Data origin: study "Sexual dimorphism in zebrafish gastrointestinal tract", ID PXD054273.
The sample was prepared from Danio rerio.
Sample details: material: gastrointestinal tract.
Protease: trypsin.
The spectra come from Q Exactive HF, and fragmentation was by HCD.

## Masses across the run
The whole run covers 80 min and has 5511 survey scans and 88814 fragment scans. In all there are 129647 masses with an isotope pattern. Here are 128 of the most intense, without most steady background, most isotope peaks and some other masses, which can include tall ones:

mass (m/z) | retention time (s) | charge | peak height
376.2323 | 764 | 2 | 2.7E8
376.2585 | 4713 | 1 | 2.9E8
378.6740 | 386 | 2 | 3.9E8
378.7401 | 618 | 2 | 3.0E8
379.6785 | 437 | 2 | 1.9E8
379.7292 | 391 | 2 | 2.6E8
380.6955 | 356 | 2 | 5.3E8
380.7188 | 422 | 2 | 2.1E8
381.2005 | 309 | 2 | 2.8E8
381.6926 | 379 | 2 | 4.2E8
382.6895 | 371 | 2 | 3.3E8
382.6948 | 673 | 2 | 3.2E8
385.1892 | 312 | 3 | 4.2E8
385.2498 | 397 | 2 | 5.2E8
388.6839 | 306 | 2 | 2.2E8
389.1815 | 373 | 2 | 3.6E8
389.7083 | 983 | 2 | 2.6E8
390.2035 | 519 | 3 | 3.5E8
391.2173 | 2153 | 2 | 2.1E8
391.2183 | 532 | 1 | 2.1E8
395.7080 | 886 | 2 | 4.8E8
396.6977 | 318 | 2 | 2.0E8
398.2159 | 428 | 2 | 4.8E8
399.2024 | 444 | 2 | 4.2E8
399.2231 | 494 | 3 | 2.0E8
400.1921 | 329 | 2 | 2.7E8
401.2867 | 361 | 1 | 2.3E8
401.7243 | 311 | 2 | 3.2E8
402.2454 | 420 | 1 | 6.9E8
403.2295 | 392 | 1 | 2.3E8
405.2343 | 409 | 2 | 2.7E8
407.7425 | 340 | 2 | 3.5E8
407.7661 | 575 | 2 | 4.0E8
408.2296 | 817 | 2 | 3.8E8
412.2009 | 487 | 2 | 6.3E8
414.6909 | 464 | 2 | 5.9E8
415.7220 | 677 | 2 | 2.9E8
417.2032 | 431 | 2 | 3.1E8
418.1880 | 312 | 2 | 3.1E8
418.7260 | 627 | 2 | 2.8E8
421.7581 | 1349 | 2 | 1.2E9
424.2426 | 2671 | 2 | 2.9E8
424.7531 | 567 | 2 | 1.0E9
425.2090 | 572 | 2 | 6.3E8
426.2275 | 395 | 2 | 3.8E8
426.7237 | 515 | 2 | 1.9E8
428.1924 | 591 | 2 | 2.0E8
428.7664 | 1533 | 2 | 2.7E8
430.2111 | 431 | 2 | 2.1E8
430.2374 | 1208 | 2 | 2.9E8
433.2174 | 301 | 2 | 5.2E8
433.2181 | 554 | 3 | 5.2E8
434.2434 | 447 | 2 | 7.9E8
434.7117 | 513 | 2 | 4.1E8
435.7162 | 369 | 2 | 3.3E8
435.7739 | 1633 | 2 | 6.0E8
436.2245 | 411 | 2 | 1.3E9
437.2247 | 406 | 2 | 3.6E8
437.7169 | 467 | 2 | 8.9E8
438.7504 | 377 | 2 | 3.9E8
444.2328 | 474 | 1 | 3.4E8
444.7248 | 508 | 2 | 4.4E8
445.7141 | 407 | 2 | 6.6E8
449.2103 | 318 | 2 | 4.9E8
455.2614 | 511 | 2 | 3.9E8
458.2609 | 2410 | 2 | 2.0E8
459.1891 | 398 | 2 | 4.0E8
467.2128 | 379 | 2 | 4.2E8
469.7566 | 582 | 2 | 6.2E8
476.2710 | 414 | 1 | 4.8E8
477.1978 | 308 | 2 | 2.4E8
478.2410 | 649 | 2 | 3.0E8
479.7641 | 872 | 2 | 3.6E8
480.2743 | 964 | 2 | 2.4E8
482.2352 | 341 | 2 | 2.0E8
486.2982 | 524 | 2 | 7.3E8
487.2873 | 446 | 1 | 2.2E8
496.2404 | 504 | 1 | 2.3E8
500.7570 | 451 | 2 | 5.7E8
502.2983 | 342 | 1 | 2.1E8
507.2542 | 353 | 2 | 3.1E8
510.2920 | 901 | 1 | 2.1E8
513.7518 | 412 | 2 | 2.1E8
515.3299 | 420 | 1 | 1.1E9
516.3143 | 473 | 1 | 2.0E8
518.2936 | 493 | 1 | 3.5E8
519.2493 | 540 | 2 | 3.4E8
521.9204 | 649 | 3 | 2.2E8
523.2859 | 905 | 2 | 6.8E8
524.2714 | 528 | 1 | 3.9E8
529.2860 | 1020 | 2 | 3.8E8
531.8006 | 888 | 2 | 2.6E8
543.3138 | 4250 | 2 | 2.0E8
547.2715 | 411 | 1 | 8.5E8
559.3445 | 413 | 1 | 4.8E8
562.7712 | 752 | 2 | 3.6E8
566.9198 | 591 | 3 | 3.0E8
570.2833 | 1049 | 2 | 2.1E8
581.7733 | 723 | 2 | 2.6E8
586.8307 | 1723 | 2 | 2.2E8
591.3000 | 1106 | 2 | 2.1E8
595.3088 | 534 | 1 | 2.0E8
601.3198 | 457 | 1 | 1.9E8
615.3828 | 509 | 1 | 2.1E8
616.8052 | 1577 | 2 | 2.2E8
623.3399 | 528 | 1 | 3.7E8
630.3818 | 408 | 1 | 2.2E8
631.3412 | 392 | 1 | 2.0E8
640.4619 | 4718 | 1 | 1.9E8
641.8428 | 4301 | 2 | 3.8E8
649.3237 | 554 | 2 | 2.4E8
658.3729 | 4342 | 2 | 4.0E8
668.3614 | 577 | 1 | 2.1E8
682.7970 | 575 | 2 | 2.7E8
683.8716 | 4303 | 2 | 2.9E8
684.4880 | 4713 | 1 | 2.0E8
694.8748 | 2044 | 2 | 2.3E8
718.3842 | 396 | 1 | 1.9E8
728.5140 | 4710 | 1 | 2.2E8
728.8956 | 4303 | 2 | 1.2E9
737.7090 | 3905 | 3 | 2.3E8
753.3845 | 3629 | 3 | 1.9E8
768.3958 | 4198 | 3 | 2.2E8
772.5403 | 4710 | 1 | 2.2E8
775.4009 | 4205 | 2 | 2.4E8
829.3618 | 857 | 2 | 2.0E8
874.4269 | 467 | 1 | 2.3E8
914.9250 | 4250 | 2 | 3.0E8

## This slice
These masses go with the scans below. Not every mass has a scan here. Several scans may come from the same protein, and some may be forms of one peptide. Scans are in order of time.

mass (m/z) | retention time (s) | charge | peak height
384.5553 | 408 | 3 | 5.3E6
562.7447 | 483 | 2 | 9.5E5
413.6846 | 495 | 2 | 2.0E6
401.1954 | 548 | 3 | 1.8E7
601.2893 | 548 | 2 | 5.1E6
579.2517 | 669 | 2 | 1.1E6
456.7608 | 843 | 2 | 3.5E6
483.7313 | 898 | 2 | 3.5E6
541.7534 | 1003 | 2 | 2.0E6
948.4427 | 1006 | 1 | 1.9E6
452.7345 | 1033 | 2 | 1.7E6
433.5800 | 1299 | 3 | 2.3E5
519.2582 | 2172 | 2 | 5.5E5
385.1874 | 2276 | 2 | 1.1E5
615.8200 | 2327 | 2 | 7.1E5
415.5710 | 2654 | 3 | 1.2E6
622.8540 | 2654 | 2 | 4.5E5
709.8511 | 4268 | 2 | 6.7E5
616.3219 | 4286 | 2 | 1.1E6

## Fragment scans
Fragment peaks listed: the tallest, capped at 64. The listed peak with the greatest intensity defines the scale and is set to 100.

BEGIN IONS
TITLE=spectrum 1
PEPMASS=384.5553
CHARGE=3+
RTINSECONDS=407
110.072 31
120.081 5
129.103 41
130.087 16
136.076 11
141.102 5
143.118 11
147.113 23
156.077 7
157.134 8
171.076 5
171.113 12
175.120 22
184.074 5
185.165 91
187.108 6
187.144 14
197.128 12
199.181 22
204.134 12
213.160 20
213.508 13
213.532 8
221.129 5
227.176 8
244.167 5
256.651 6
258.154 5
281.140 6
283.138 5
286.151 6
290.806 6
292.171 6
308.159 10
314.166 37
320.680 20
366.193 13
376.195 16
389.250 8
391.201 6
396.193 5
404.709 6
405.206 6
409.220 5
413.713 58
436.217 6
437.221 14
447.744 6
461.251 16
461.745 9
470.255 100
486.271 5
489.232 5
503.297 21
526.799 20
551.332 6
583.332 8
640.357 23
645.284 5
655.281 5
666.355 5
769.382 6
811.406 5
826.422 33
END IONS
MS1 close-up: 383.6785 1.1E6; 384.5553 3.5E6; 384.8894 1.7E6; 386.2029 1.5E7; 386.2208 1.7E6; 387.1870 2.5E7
Putative peptide: VILGEHNK(cam)GK
Confidence: 90%
From: chymotrypsin (ctrb.3, Q561U4)
Fragment ions: y(8)++ 470.255, a(2) 185.165, y(7)++ 413.713, y(1)-H2O 129.103, y(7) 826.422, immonium H 110.072, y(5) 640.357, y(1) 147.113, internal IL-CO 199.181, y(4) 503.297, b(2) 213.160, y(5)++ 320.680, y(9)++ 526.799, y(6)-H2O++ 376.195, y(1)-NH3 130.087, y(8)-H2O++ 461.251, internal LG 171.113, y(2) 204.134, internal LG-CO 143.118, y(8)-NH3++ 461.745, internal IL 227.176, y(3) 389.250, y(2)-NH3 187.108, y(6) 769.382, y(7)-NH3++ 405.206, y(7)-H2O++ 404.709, y(4)-NH3 486.271

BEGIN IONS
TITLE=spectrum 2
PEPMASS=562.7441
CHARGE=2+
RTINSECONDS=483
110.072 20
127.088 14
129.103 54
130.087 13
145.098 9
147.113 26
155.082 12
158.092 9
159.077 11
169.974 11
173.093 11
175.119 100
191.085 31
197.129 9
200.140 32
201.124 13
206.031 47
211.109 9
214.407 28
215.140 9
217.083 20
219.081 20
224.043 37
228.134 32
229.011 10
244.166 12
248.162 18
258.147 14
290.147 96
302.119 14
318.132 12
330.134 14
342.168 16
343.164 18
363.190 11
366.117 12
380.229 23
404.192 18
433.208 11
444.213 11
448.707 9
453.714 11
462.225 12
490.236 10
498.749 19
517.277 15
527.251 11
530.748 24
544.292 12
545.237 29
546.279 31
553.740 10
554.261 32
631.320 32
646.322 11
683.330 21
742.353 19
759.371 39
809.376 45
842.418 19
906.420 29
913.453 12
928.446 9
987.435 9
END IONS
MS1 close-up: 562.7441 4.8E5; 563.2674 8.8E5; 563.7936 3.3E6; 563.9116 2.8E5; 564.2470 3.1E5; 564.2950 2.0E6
Putative peptide: M(ox)AM(ox)QNLNDR
Confidence: 99%
From: Keratin, type I cytoskeletal 18 (krt18, Q7ZTS4) (or a close relative)
Fragment ions: y(1) 175.119, y(2) 290.147, y(6) 759.371, y(5) 631.320, a(2) 191.085, y(7) 906.420, precursor-CH4SO++ 530.748, b(2) 219.081, y(6)-NH3 742.353, y(7)-CH4SO 842.418, internal LND 343.164, y(3) 404.192, y(4) 517.277, b(3)-CH4SO 302.119, b(2)-CH4SO 155.082, b(3) 366.117, y(8)-CH4SO 913.453, y(7)++ 453.714, precursor-H2O++ 553.740, y(1)-NH3 158.092

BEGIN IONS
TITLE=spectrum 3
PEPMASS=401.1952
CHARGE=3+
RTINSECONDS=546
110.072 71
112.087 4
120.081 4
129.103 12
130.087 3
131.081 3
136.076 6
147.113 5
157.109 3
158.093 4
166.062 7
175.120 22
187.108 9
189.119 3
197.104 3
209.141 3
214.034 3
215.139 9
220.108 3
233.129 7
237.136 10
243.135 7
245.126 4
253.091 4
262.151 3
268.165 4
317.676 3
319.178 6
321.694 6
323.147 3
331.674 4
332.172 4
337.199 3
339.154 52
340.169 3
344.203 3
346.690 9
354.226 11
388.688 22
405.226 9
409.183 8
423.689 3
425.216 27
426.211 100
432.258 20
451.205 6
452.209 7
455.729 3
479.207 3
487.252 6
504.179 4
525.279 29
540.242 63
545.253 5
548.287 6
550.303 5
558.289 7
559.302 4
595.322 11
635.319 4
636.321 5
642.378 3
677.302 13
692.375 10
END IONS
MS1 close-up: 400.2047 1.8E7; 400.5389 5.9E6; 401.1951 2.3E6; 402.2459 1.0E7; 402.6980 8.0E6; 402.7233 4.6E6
Putative peptide: RGPDVHDYSR
Confidence: 99%
From: Keratin, type I cytoskeletal 18 (krt18, Q7ZTS4) (or a close relative)
Fragment ions: b(4) 426.211, immonium H 110.072, y(4) 540.242, y(5)++ 339.154, b(5) 525.279, y(3) 425.216, y(1) 175.120, y(6)++ 388.688, y(5) 677.302, internal VH 237.136, b(4)-NH3 409.183, immonium Y 136.076, y(1)-NH3 158.093, y(2)-NH3 245.126, immonium R-NH3 112.087, b(6)++ 331.674, y(1)-H2O 157.109, internal VH-CO 209.141, y(2) 262.151, b(2)-NH3 197.104

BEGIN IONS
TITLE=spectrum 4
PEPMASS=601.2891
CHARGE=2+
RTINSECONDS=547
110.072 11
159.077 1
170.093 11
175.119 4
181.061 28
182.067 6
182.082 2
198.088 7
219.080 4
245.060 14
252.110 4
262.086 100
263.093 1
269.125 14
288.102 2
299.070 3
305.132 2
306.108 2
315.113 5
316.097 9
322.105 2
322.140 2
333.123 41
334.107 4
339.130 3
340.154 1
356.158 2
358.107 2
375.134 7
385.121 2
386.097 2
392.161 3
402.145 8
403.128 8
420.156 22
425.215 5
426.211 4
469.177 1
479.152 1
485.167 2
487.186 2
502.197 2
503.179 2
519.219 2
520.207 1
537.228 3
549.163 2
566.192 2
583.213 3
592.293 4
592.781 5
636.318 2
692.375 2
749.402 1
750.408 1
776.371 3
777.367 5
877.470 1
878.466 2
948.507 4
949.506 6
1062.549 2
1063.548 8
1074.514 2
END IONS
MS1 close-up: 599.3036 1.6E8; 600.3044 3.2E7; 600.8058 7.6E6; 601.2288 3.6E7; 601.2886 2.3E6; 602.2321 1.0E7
Same neutral mass as scan 3, in a different charge state and at about the same time. Shared peaks include that scan's b(4), y(1) and y(3).
Putative peptide: RGPDVHDYSR
Confidence: 90%
From: Keratin, type I cytoskeletal 18 (krt18, Q7ZTS4) (or a close relative)
Fragment ions: immonium H 110.072, precursor-NH3++ 592.781, b(7) 777.367, y(3) 425.215, b(4) 426.211, y(1) 175.119, y(6) 776.371

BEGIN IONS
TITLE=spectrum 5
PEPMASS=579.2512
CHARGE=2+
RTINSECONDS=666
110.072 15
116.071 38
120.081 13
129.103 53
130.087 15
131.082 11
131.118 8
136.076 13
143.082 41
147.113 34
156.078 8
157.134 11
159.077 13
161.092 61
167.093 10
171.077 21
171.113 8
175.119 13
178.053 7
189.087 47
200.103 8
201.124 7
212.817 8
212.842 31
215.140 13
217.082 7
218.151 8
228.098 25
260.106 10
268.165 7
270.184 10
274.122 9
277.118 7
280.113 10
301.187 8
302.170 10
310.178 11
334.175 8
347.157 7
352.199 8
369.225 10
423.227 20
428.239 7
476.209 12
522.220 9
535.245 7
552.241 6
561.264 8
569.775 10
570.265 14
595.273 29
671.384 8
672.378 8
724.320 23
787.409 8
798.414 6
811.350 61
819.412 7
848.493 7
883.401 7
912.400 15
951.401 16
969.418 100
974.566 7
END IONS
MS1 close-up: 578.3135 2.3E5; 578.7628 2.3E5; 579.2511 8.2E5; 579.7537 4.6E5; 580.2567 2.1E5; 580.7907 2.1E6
Putative peptide: STGTSEGDFEK
Confidence: 99%
From: GMP reductase (gmpr2, Q1RLT1)
Fragment ions: y(9) 969.418, y(7) 811.350, a(2) 161.092, y(1)-H2O 129.103, b(2) 189.087, y(1) 147.113, y(5) 595.273, b(3)-H2O 228.098, y(6) 724.320, b(2)-H2O 171.077, y(3) 423.227, y(9)-H2O 951.401, y(1)-NH3 130.087, y(8) 912.400, internal TG 159.077, immonium F 120.081, y(9)-H2O++ 476.209, internal TG-CO 131.082, internal FE 277.118, internal SE 217.082, b(4) 347.157

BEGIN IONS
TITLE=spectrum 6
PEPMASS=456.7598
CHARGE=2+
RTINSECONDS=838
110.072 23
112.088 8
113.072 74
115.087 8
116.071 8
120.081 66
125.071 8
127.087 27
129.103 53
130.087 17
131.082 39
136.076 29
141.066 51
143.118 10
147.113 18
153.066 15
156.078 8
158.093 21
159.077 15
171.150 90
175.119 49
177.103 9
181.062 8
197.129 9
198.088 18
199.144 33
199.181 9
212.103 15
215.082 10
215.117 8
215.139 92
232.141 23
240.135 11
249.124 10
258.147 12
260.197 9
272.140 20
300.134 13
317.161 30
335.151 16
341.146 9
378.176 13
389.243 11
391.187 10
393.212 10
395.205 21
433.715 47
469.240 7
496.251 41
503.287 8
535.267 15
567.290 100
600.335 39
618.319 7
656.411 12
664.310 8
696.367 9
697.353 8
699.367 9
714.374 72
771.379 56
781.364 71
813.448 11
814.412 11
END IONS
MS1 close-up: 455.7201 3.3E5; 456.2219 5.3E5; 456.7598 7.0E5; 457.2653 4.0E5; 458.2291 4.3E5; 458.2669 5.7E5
Putative peptide: VVNPNEKL
Confidence: 99%
From: Thyroxine-binding globulin (zgc:174259, A0AB40EBQ7)
Fragment ions: a(2) 171.150, y(6) 714.374, y(5) 600.335, b(2) 199.144, y(3) 389.243, y(7) 813.448, b(4)-NH3 393.212, y(6)-H2O 696.367, y(2) 260.197, y(4) 503.287, y(6)-NH3 697.353

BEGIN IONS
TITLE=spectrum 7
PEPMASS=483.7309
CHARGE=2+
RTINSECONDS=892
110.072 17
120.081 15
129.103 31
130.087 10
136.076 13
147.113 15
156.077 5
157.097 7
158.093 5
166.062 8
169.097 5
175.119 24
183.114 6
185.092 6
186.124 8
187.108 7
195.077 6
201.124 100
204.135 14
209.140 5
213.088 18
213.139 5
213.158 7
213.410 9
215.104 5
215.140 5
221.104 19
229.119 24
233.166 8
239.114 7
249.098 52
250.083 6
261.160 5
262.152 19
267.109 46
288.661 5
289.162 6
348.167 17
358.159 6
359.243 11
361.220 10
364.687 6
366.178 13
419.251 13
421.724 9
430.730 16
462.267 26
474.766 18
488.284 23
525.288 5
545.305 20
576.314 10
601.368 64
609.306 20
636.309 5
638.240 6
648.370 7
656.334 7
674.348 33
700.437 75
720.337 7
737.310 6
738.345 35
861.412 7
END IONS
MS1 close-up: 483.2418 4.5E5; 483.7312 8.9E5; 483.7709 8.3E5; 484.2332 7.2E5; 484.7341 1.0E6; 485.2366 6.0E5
Putative peptide: DLEM(ox)TVSR
Confidence: 99%
From: Thyroxine-binding globulin (zgc:174259, A0AB40EBQ7)
Fragment ions: a(2) 201.124, y(6) 738.345, y(6)-CH4SO 674.348, y(4) 462.267, y(1) 175.119, b(2) 229.119, y(5) 609.306, y(5)-CH4SO 545.305, y(2) 262.152, y(3) 361.220, y(6)-H2O 720.337, b(3) 358.159, y(1)-NH3 158.093

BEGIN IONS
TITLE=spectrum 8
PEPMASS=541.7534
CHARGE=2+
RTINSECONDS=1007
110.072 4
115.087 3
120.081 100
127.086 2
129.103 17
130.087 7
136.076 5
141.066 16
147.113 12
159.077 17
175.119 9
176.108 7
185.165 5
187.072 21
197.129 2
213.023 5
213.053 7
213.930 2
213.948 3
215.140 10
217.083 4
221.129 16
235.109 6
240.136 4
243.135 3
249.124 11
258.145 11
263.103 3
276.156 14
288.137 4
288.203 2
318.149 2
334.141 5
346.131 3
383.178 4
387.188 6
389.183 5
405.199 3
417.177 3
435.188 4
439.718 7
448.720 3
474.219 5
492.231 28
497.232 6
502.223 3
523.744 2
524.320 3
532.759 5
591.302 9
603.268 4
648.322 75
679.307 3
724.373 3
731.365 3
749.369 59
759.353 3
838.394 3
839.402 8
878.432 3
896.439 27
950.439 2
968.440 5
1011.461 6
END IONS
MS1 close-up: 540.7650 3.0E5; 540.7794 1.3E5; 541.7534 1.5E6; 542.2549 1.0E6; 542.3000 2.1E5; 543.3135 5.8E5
Putative peptide: ADFTGVSEEK
Confidence: 99%
From: Thyroxine-binding globulin (zgc:174259, A0AB40EBQ7)
Fragment ions: immonium F 120.081, y(6) 648.322, y(7) 749.369, y(4) 492.231, y(8) 896.439, b(2) 187.072, y(1)-H2O 129.103, a(2) 159.077, internal FT-CO 221.129, y(2) 276.156, y(1) 147.113, y(2)-H2O 258.145, internal FT 249.124, y(5) 591.302, y(1)-NH3 130.087, y(8)-H2O++ 439.718, internal DF-CO 235.109, y(9) 1011.461, y(3)-H2O 387.188, y(9)-H2O++ 497.232, b(3) 334.141, y(4)-H2O 474.219, internal SE 217.083, b(4) 435.188, y(3) 405.199, y(7)-H2O 731.365, y(8)-H2O 878.432, b(4)-H2O 417.177, internal DF 263.103, y(8)++ 448.720

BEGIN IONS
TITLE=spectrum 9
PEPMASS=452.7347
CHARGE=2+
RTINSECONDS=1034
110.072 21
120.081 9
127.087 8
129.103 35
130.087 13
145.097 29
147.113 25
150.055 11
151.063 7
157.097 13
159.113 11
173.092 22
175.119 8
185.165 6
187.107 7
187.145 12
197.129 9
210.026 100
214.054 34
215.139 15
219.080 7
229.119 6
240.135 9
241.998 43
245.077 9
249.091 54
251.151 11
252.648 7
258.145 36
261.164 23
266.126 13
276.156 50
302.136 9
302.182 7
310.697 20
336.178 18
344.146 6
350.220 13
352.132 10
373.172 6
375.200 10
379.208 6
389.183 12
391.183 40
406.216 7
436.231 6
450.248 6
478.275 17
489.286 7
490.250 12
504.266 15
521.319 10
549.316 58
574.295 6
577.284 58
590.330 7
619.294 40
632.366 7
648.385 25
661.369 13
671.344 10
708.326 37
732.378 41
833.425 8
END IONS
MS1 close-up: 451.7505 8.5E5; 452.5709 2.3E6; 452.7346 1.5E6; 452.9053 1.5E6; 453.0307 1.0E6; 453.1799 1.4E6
Putative peptide: ATLDIDEK
Confidence: 99%
From: Thyroxine-binding globulin (zgc:174259, A0AB40EBQ7)
Fragment ions: y(2) 276.156, y(6) 732.378, y(5) 619.294, y(3) 391.183, y(2)-H2O 258.145, y(1)-H2O 129.103, a(2) 145.097, y(1) 147.113, b(2) 173.092, y(4) 504.266, y(1)-NH3 130.087, y(7) 833.425, internal DID 344.146, y(3)-H2O 373.172
Looks chimeric with: VLHQAVMSVDEK (3+, m/z 452.57): b(3) 350.220, b(4) 478.275, y(4) 490.250, b(5) 549.316, y(5) 577.284, b(6) 648.385, y(6) 708.326

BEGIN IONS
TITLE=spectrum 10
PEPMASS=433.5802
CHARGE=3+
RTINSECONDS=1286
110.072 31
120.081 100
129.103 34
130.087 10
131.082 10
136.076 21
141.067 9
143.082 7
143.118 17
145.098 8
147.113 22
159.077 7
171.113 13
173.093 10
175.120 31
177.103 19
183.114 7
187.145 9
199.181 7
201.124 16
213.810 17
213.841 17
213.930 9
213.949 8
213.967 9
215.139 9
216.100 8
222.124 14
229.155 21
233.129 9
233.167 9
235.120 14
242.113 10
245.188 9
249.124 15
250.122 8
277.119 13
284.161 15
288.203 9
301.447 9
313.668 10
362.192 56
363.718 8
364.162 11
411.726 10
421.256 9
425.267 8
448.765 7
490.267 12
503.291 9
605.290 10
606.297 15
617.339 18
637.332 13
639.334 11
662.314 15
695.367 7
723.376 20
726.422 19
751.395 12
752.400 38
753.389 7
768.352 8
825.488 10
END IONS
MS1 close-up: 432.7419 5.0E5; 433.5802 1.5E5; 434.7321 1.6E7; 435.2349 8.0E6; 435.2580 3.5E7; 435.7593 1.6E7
Putative peptide: GTTAAAVTTVHLR via the M+1 peak
Confidence: 99%
From: Thyroxine-binding globulin (zgc:174259, A0AB40EBQ7)
Fragment ions: immonium H 110.072, y(1) 175.120, y(6) 726.422, y(7) 825.488, a(2) 131.082, b(3)-H2O 242.113, b(2)-H2O 141.067, y(2) 288.203, y(6)++ 363.718, y(3) 425.267, b(2) 159.077, y(8)++ 448.765

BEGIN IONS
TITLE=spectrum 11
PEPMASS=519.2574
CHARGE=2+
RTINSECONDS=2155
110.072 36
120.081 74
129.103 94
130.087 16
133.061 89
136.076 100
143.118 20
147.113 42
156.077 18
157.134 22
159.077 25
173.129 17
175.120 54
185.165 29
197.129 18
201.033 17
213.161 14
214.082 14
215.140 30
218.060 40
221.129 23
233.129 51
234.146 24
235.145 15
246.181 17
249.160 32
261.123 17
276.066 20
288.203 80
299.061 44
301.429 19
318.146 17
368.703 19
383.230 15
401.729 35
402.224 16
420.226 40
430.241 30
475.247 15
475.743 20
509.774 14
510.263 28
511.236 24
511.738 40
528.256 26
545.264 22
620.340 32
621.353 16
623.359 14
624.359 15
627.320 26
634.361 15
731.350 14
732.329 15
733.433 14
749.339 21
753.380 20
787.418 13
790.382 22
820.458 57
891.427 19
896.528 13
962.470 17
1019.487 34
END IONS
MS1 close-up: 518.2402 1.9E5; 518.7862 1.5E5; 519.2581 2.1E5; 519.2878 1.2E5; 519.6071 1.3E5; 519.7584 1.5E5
Putative peptide: GC(cam)SLTVWSK
Confidence: 99%
From: Syncollin (LOC108180718, A0AB40E4B6)
Fragment ions: y(1)-H2O 129.103, y(7) 820.458, y(1) 147.113, b(2) 218.060, y(3) 420.226, y(7)-H2O++ 401.729, y(5) 620.340, y(2) 234.146, y(8)-H2O 962.470, y(1)-NH3 130.087, y(7)-NH3++ 402.224, y(6) 733.433

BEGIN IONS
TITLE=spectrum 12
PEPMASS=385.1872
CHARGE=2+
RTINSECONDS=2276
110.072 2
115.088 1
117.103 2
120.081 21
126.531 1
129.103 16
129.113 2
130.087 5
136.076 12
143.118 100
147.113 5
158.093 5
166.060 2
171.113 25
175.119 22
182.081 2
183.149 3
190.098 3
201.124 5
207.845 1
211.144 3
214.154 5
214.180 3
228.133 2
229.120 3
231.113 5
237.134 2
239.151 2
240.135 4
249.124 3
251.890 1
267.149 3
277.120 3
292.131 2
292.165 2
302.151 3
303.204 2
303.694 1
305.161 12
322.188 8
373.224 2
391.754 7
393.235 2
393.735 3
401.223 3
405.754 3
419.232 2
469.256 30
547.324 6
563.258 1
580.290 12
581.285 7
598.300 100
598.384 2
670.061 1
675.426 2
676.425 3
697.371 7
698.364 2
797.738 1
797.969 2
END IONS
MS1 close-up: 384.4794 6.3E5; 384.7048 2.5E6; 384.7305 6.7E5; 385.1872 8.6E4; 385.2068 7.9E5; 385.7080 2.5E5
Putative peptide: no reliable match

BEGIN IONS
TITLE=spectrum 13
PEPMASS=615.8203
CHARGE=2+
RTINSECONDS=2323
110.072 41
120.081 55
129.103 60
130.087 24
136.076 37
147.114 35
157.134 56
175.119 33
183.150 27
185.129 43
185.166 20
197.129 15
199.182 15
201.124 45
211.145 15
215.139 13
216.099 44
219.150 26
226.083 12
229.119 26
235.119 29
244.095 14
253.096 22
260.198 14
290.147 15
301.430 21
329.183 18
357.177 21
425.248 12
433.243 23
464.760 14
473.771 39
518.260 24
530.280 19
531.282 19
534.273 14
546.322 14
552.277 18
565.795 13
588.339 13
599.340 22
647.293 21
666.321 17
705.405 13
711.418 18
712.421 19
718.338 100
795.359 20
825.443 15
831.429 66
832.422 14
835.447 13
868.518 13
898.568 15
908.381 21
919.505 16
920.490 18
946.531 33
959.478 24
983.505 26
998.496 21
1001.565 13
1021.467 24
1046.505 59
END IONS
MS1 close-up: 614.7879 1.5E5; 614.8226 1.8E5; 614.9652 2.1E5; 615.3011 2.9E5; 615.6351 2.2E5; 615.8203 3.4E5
Putative peptide: ALSQLAEVEDR
Confidence: 99%
From: Sorting nexin-1 (snx1a, B3DKJ3)
Fragment ions: y(6) 718.338, y(7) 831.429, y(9) 1046.505, a(2) 157.134, b(2) 185.129, y(1) 175.119, y(8) 959.478, y(4) 518.260, y(5) 647.293, internal LSQ 329.183, y(2) 290.147
Looks chimeric with: HDLSVNEEGSQTISAQK (3+, m/z 614.97): y(1) 147.114, b(2) 253.096, y(4) 433.243, y(5) 546.322, b(5) 552.277, b(6) 666.321

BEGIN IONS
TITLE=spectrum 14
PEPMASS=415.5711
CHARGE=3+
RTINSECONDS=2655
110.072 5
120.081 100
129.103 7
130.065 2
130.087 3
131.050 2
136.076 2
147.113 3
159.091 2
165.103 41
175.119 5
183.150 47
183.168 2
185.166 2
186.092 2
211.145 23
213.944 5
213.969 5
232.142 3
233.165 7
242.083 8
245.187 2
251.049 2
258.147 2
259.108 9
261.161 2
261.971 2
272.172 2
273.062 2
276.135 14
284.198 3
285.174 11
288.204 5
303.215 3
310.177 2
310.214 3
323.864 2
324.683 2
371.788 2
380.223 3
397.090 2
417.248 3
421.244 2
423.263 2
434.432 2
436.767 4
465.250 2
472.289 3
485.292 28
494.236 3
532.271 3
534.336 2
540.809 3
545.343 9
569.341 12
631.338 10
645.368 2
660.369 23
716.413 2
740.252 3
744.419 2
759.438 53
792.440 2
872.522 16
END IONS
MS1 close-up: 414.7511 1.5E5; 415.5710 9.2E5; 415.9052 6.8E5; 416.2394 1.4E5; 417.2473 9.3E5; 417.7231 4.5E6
Putative peptide: FQPIVDELRK
Confidence: 99%
From: Keratin, type I cytoskeletal 18 (krt18, Q7ZTS4) (or a close relative)
Fragment ions: immonium F 120.081, y(6) 759.438, internal PI-CO 183.150, y(8)++ 485.292, internal PI 211.145, y(5) 660.369, y(7) 872.522, b(2) 276.135, b(2)-NH3 259.108, y(4) 545.343, y(1)-H2O 129.103, y(7)++ 436.767, y(9)-NH3++ 540.809, y(1)-NH3 130.087, y(6)++ 380.223, y(2) 303.215, y(1) 147.113, internal PIV 310.214, y(8)+++ 323.864

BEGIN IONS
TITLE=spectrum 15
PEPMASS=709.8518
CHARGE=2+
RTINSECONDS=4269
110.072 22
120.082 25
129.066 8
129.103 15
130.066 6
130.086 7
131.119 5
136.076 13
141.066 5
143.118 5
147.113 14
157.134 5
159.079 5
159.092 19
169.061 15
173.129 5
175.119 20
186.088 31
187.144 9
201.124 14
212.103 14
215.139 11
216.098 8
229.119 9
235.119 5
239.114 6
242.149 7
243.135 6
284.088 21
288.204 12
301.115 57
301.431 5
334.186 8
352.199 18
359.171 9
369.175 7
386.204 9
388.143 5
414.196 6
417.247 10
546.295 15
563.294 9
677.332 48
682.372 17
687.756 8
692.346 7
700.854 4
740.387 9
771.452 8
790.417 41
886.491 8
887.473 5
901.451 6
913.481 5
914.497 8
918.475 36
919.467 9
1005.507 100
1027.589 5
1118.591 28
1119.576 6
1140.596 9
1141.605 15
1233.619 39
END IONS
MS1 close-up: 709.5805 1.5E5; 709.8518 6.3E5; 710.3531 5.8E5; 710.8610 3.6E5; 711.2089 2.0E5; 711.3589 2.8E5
Putative peptide: GQDLSQIMEEIR
Confidence: 99%
From: Keratin, type I cytoskeletal 18 (krt18, Q7ZTS4) (or a close relative)
Fragment ions: y(8) 1005.507, b(3) 301.115, y(5) 677.332, y(6) 790.417, y(10) 1233.619, y(7) 918.475, b(2) 186.088, y(9) 1118.591, b(3)-NH3 284.088, y(1) 175.119, b(2)-NH3 169.061, y(4) 546.295, internal LS 201.124, y(2) 288.204, internal EI-CO 215.139, y(3) 417.247, internal DL 229.119, a(4) 386.204, internal SQ 216.098, internal QI 242.149, internal EI 243.135, b(4) 414.196, y(7)-NH3 901.451, internal LS-CO 173.129, precursor-H2O++ 700.854

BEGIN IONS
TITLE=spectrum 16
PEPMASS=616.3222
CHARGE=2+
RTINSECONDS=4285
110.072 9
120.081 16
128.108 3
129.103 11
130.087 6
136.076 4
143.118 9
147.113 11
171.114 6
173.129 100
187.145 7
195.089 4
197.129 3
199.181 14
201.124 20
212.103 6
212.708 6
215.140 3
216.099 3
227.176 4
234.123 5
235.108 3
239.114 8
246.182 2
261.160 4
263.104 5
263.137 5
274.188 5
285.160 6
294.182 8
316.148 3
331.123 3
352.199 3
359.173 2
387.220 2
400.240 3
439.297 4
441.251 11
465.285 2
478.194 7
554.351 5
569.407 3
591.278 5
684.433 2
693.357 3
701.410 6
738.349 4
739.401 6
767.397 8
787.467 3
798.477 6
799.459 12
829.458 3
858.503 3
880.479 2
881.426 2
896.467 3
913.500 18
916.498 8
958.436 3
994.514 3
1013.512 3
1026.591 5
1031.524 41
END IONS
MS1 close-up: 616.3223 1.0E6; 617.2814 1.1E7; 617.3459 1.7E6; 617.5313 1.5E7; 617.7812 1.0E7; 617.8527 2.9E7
Putative peptide: TVDSQFLFFK
Confidence: 99%
From: Ribosomal RNA processing protein 1 homolog A (rrp1, A0A8M9QJV2)
Fragment ions: a(2) 173.129, y(8) 1031.524, b(2) 201.124, immonium F 120.081, y(3) 441.251, y(1) 147.113, y(1)-H2O 129.103, y(2) 294.182, y(7) 916.498, internal DSQF 478.194, y(1)-NH3 130.087, y(5) 701.410, internal FL 261.160, internal SQ 216.099, b(3) 316.148, internal DSQ 331.123, y(8)-H2O 1013.512, y(6) 829.458

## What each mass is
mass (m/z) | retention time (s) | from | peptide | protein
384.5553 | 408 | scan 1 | VILGEHNK(cam)GK | ctrb.3
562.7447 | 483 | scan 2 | M(ox)AM(ox)QNLNDR | krt18 (or a close relative)
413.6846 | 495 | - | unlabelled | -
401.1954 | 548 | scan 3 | RGPDVHDYSR | krt18 (or a close relative)
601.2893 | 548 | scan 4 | RGPDVHDYSR | krt18 (or a close relative)
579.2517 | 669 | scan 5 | STGTSEGDFEK | gmpr2
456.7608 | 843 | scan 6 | VVNPNEKL | Thyroxine-binding globulin (A0AB40EBQ7)
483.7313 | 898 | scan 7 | DLEM(ox)TVSR | Thyroxine-binding globulin (A0AB40EBQ7)
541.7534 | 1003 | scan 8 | ADFTGVSEEK | Thyroxine-binding globulin (A0AB40EBQ7)
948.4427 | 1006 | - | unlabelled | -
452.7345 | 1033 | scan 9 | ATLDIDEK | Thyroxine-binding globulin (A0AB40EBQ7)
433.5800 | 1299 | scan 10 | GTTAAAVTTVHLR via the M+1 peak | Thyroxine-binding globulin (A0AB40EBQ7)
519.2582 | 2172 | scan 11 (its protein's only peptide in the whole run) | GC(cam)SLTVWSK | Syncollin (A0AB40E4B6) (rests on one peptide)
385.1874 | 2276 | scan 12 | unlabelled | -
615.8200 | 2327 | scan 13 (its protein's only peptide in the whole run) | ALSQLAEVEDR | snx1a (rests on one peptide)
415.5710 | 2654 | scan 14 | FQPIVDELRK | krt18 (or a close relative)
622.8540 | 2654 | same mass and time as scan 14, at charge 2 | FQPIVDELRK | krt18 (or a close relative)
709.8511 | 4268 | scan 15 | GQDLSQIMEEIR | krt18 (or a close relative)
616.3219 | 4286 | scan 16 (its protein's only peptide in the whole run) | TVDSQFLFFK | rrp1 (rests on one peptide)

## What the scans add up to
- Scans 2, 3, 4, 14 and 15: 4 peptides of Keratin, type I cytoskeletal 18 (krt18, Q7ZTS4). These scans cover residues 86-94, 123-142 and 246-257 of its 431 residues.
- Scans 6, 7, 8, 9 and 10: 5 peptides of Thyroxine-binding globulin (zgc:174259, A0AB40EBQ7). These scans cover residues 276-283, 330-339, 349-369 and 403-410 of its 410 residues.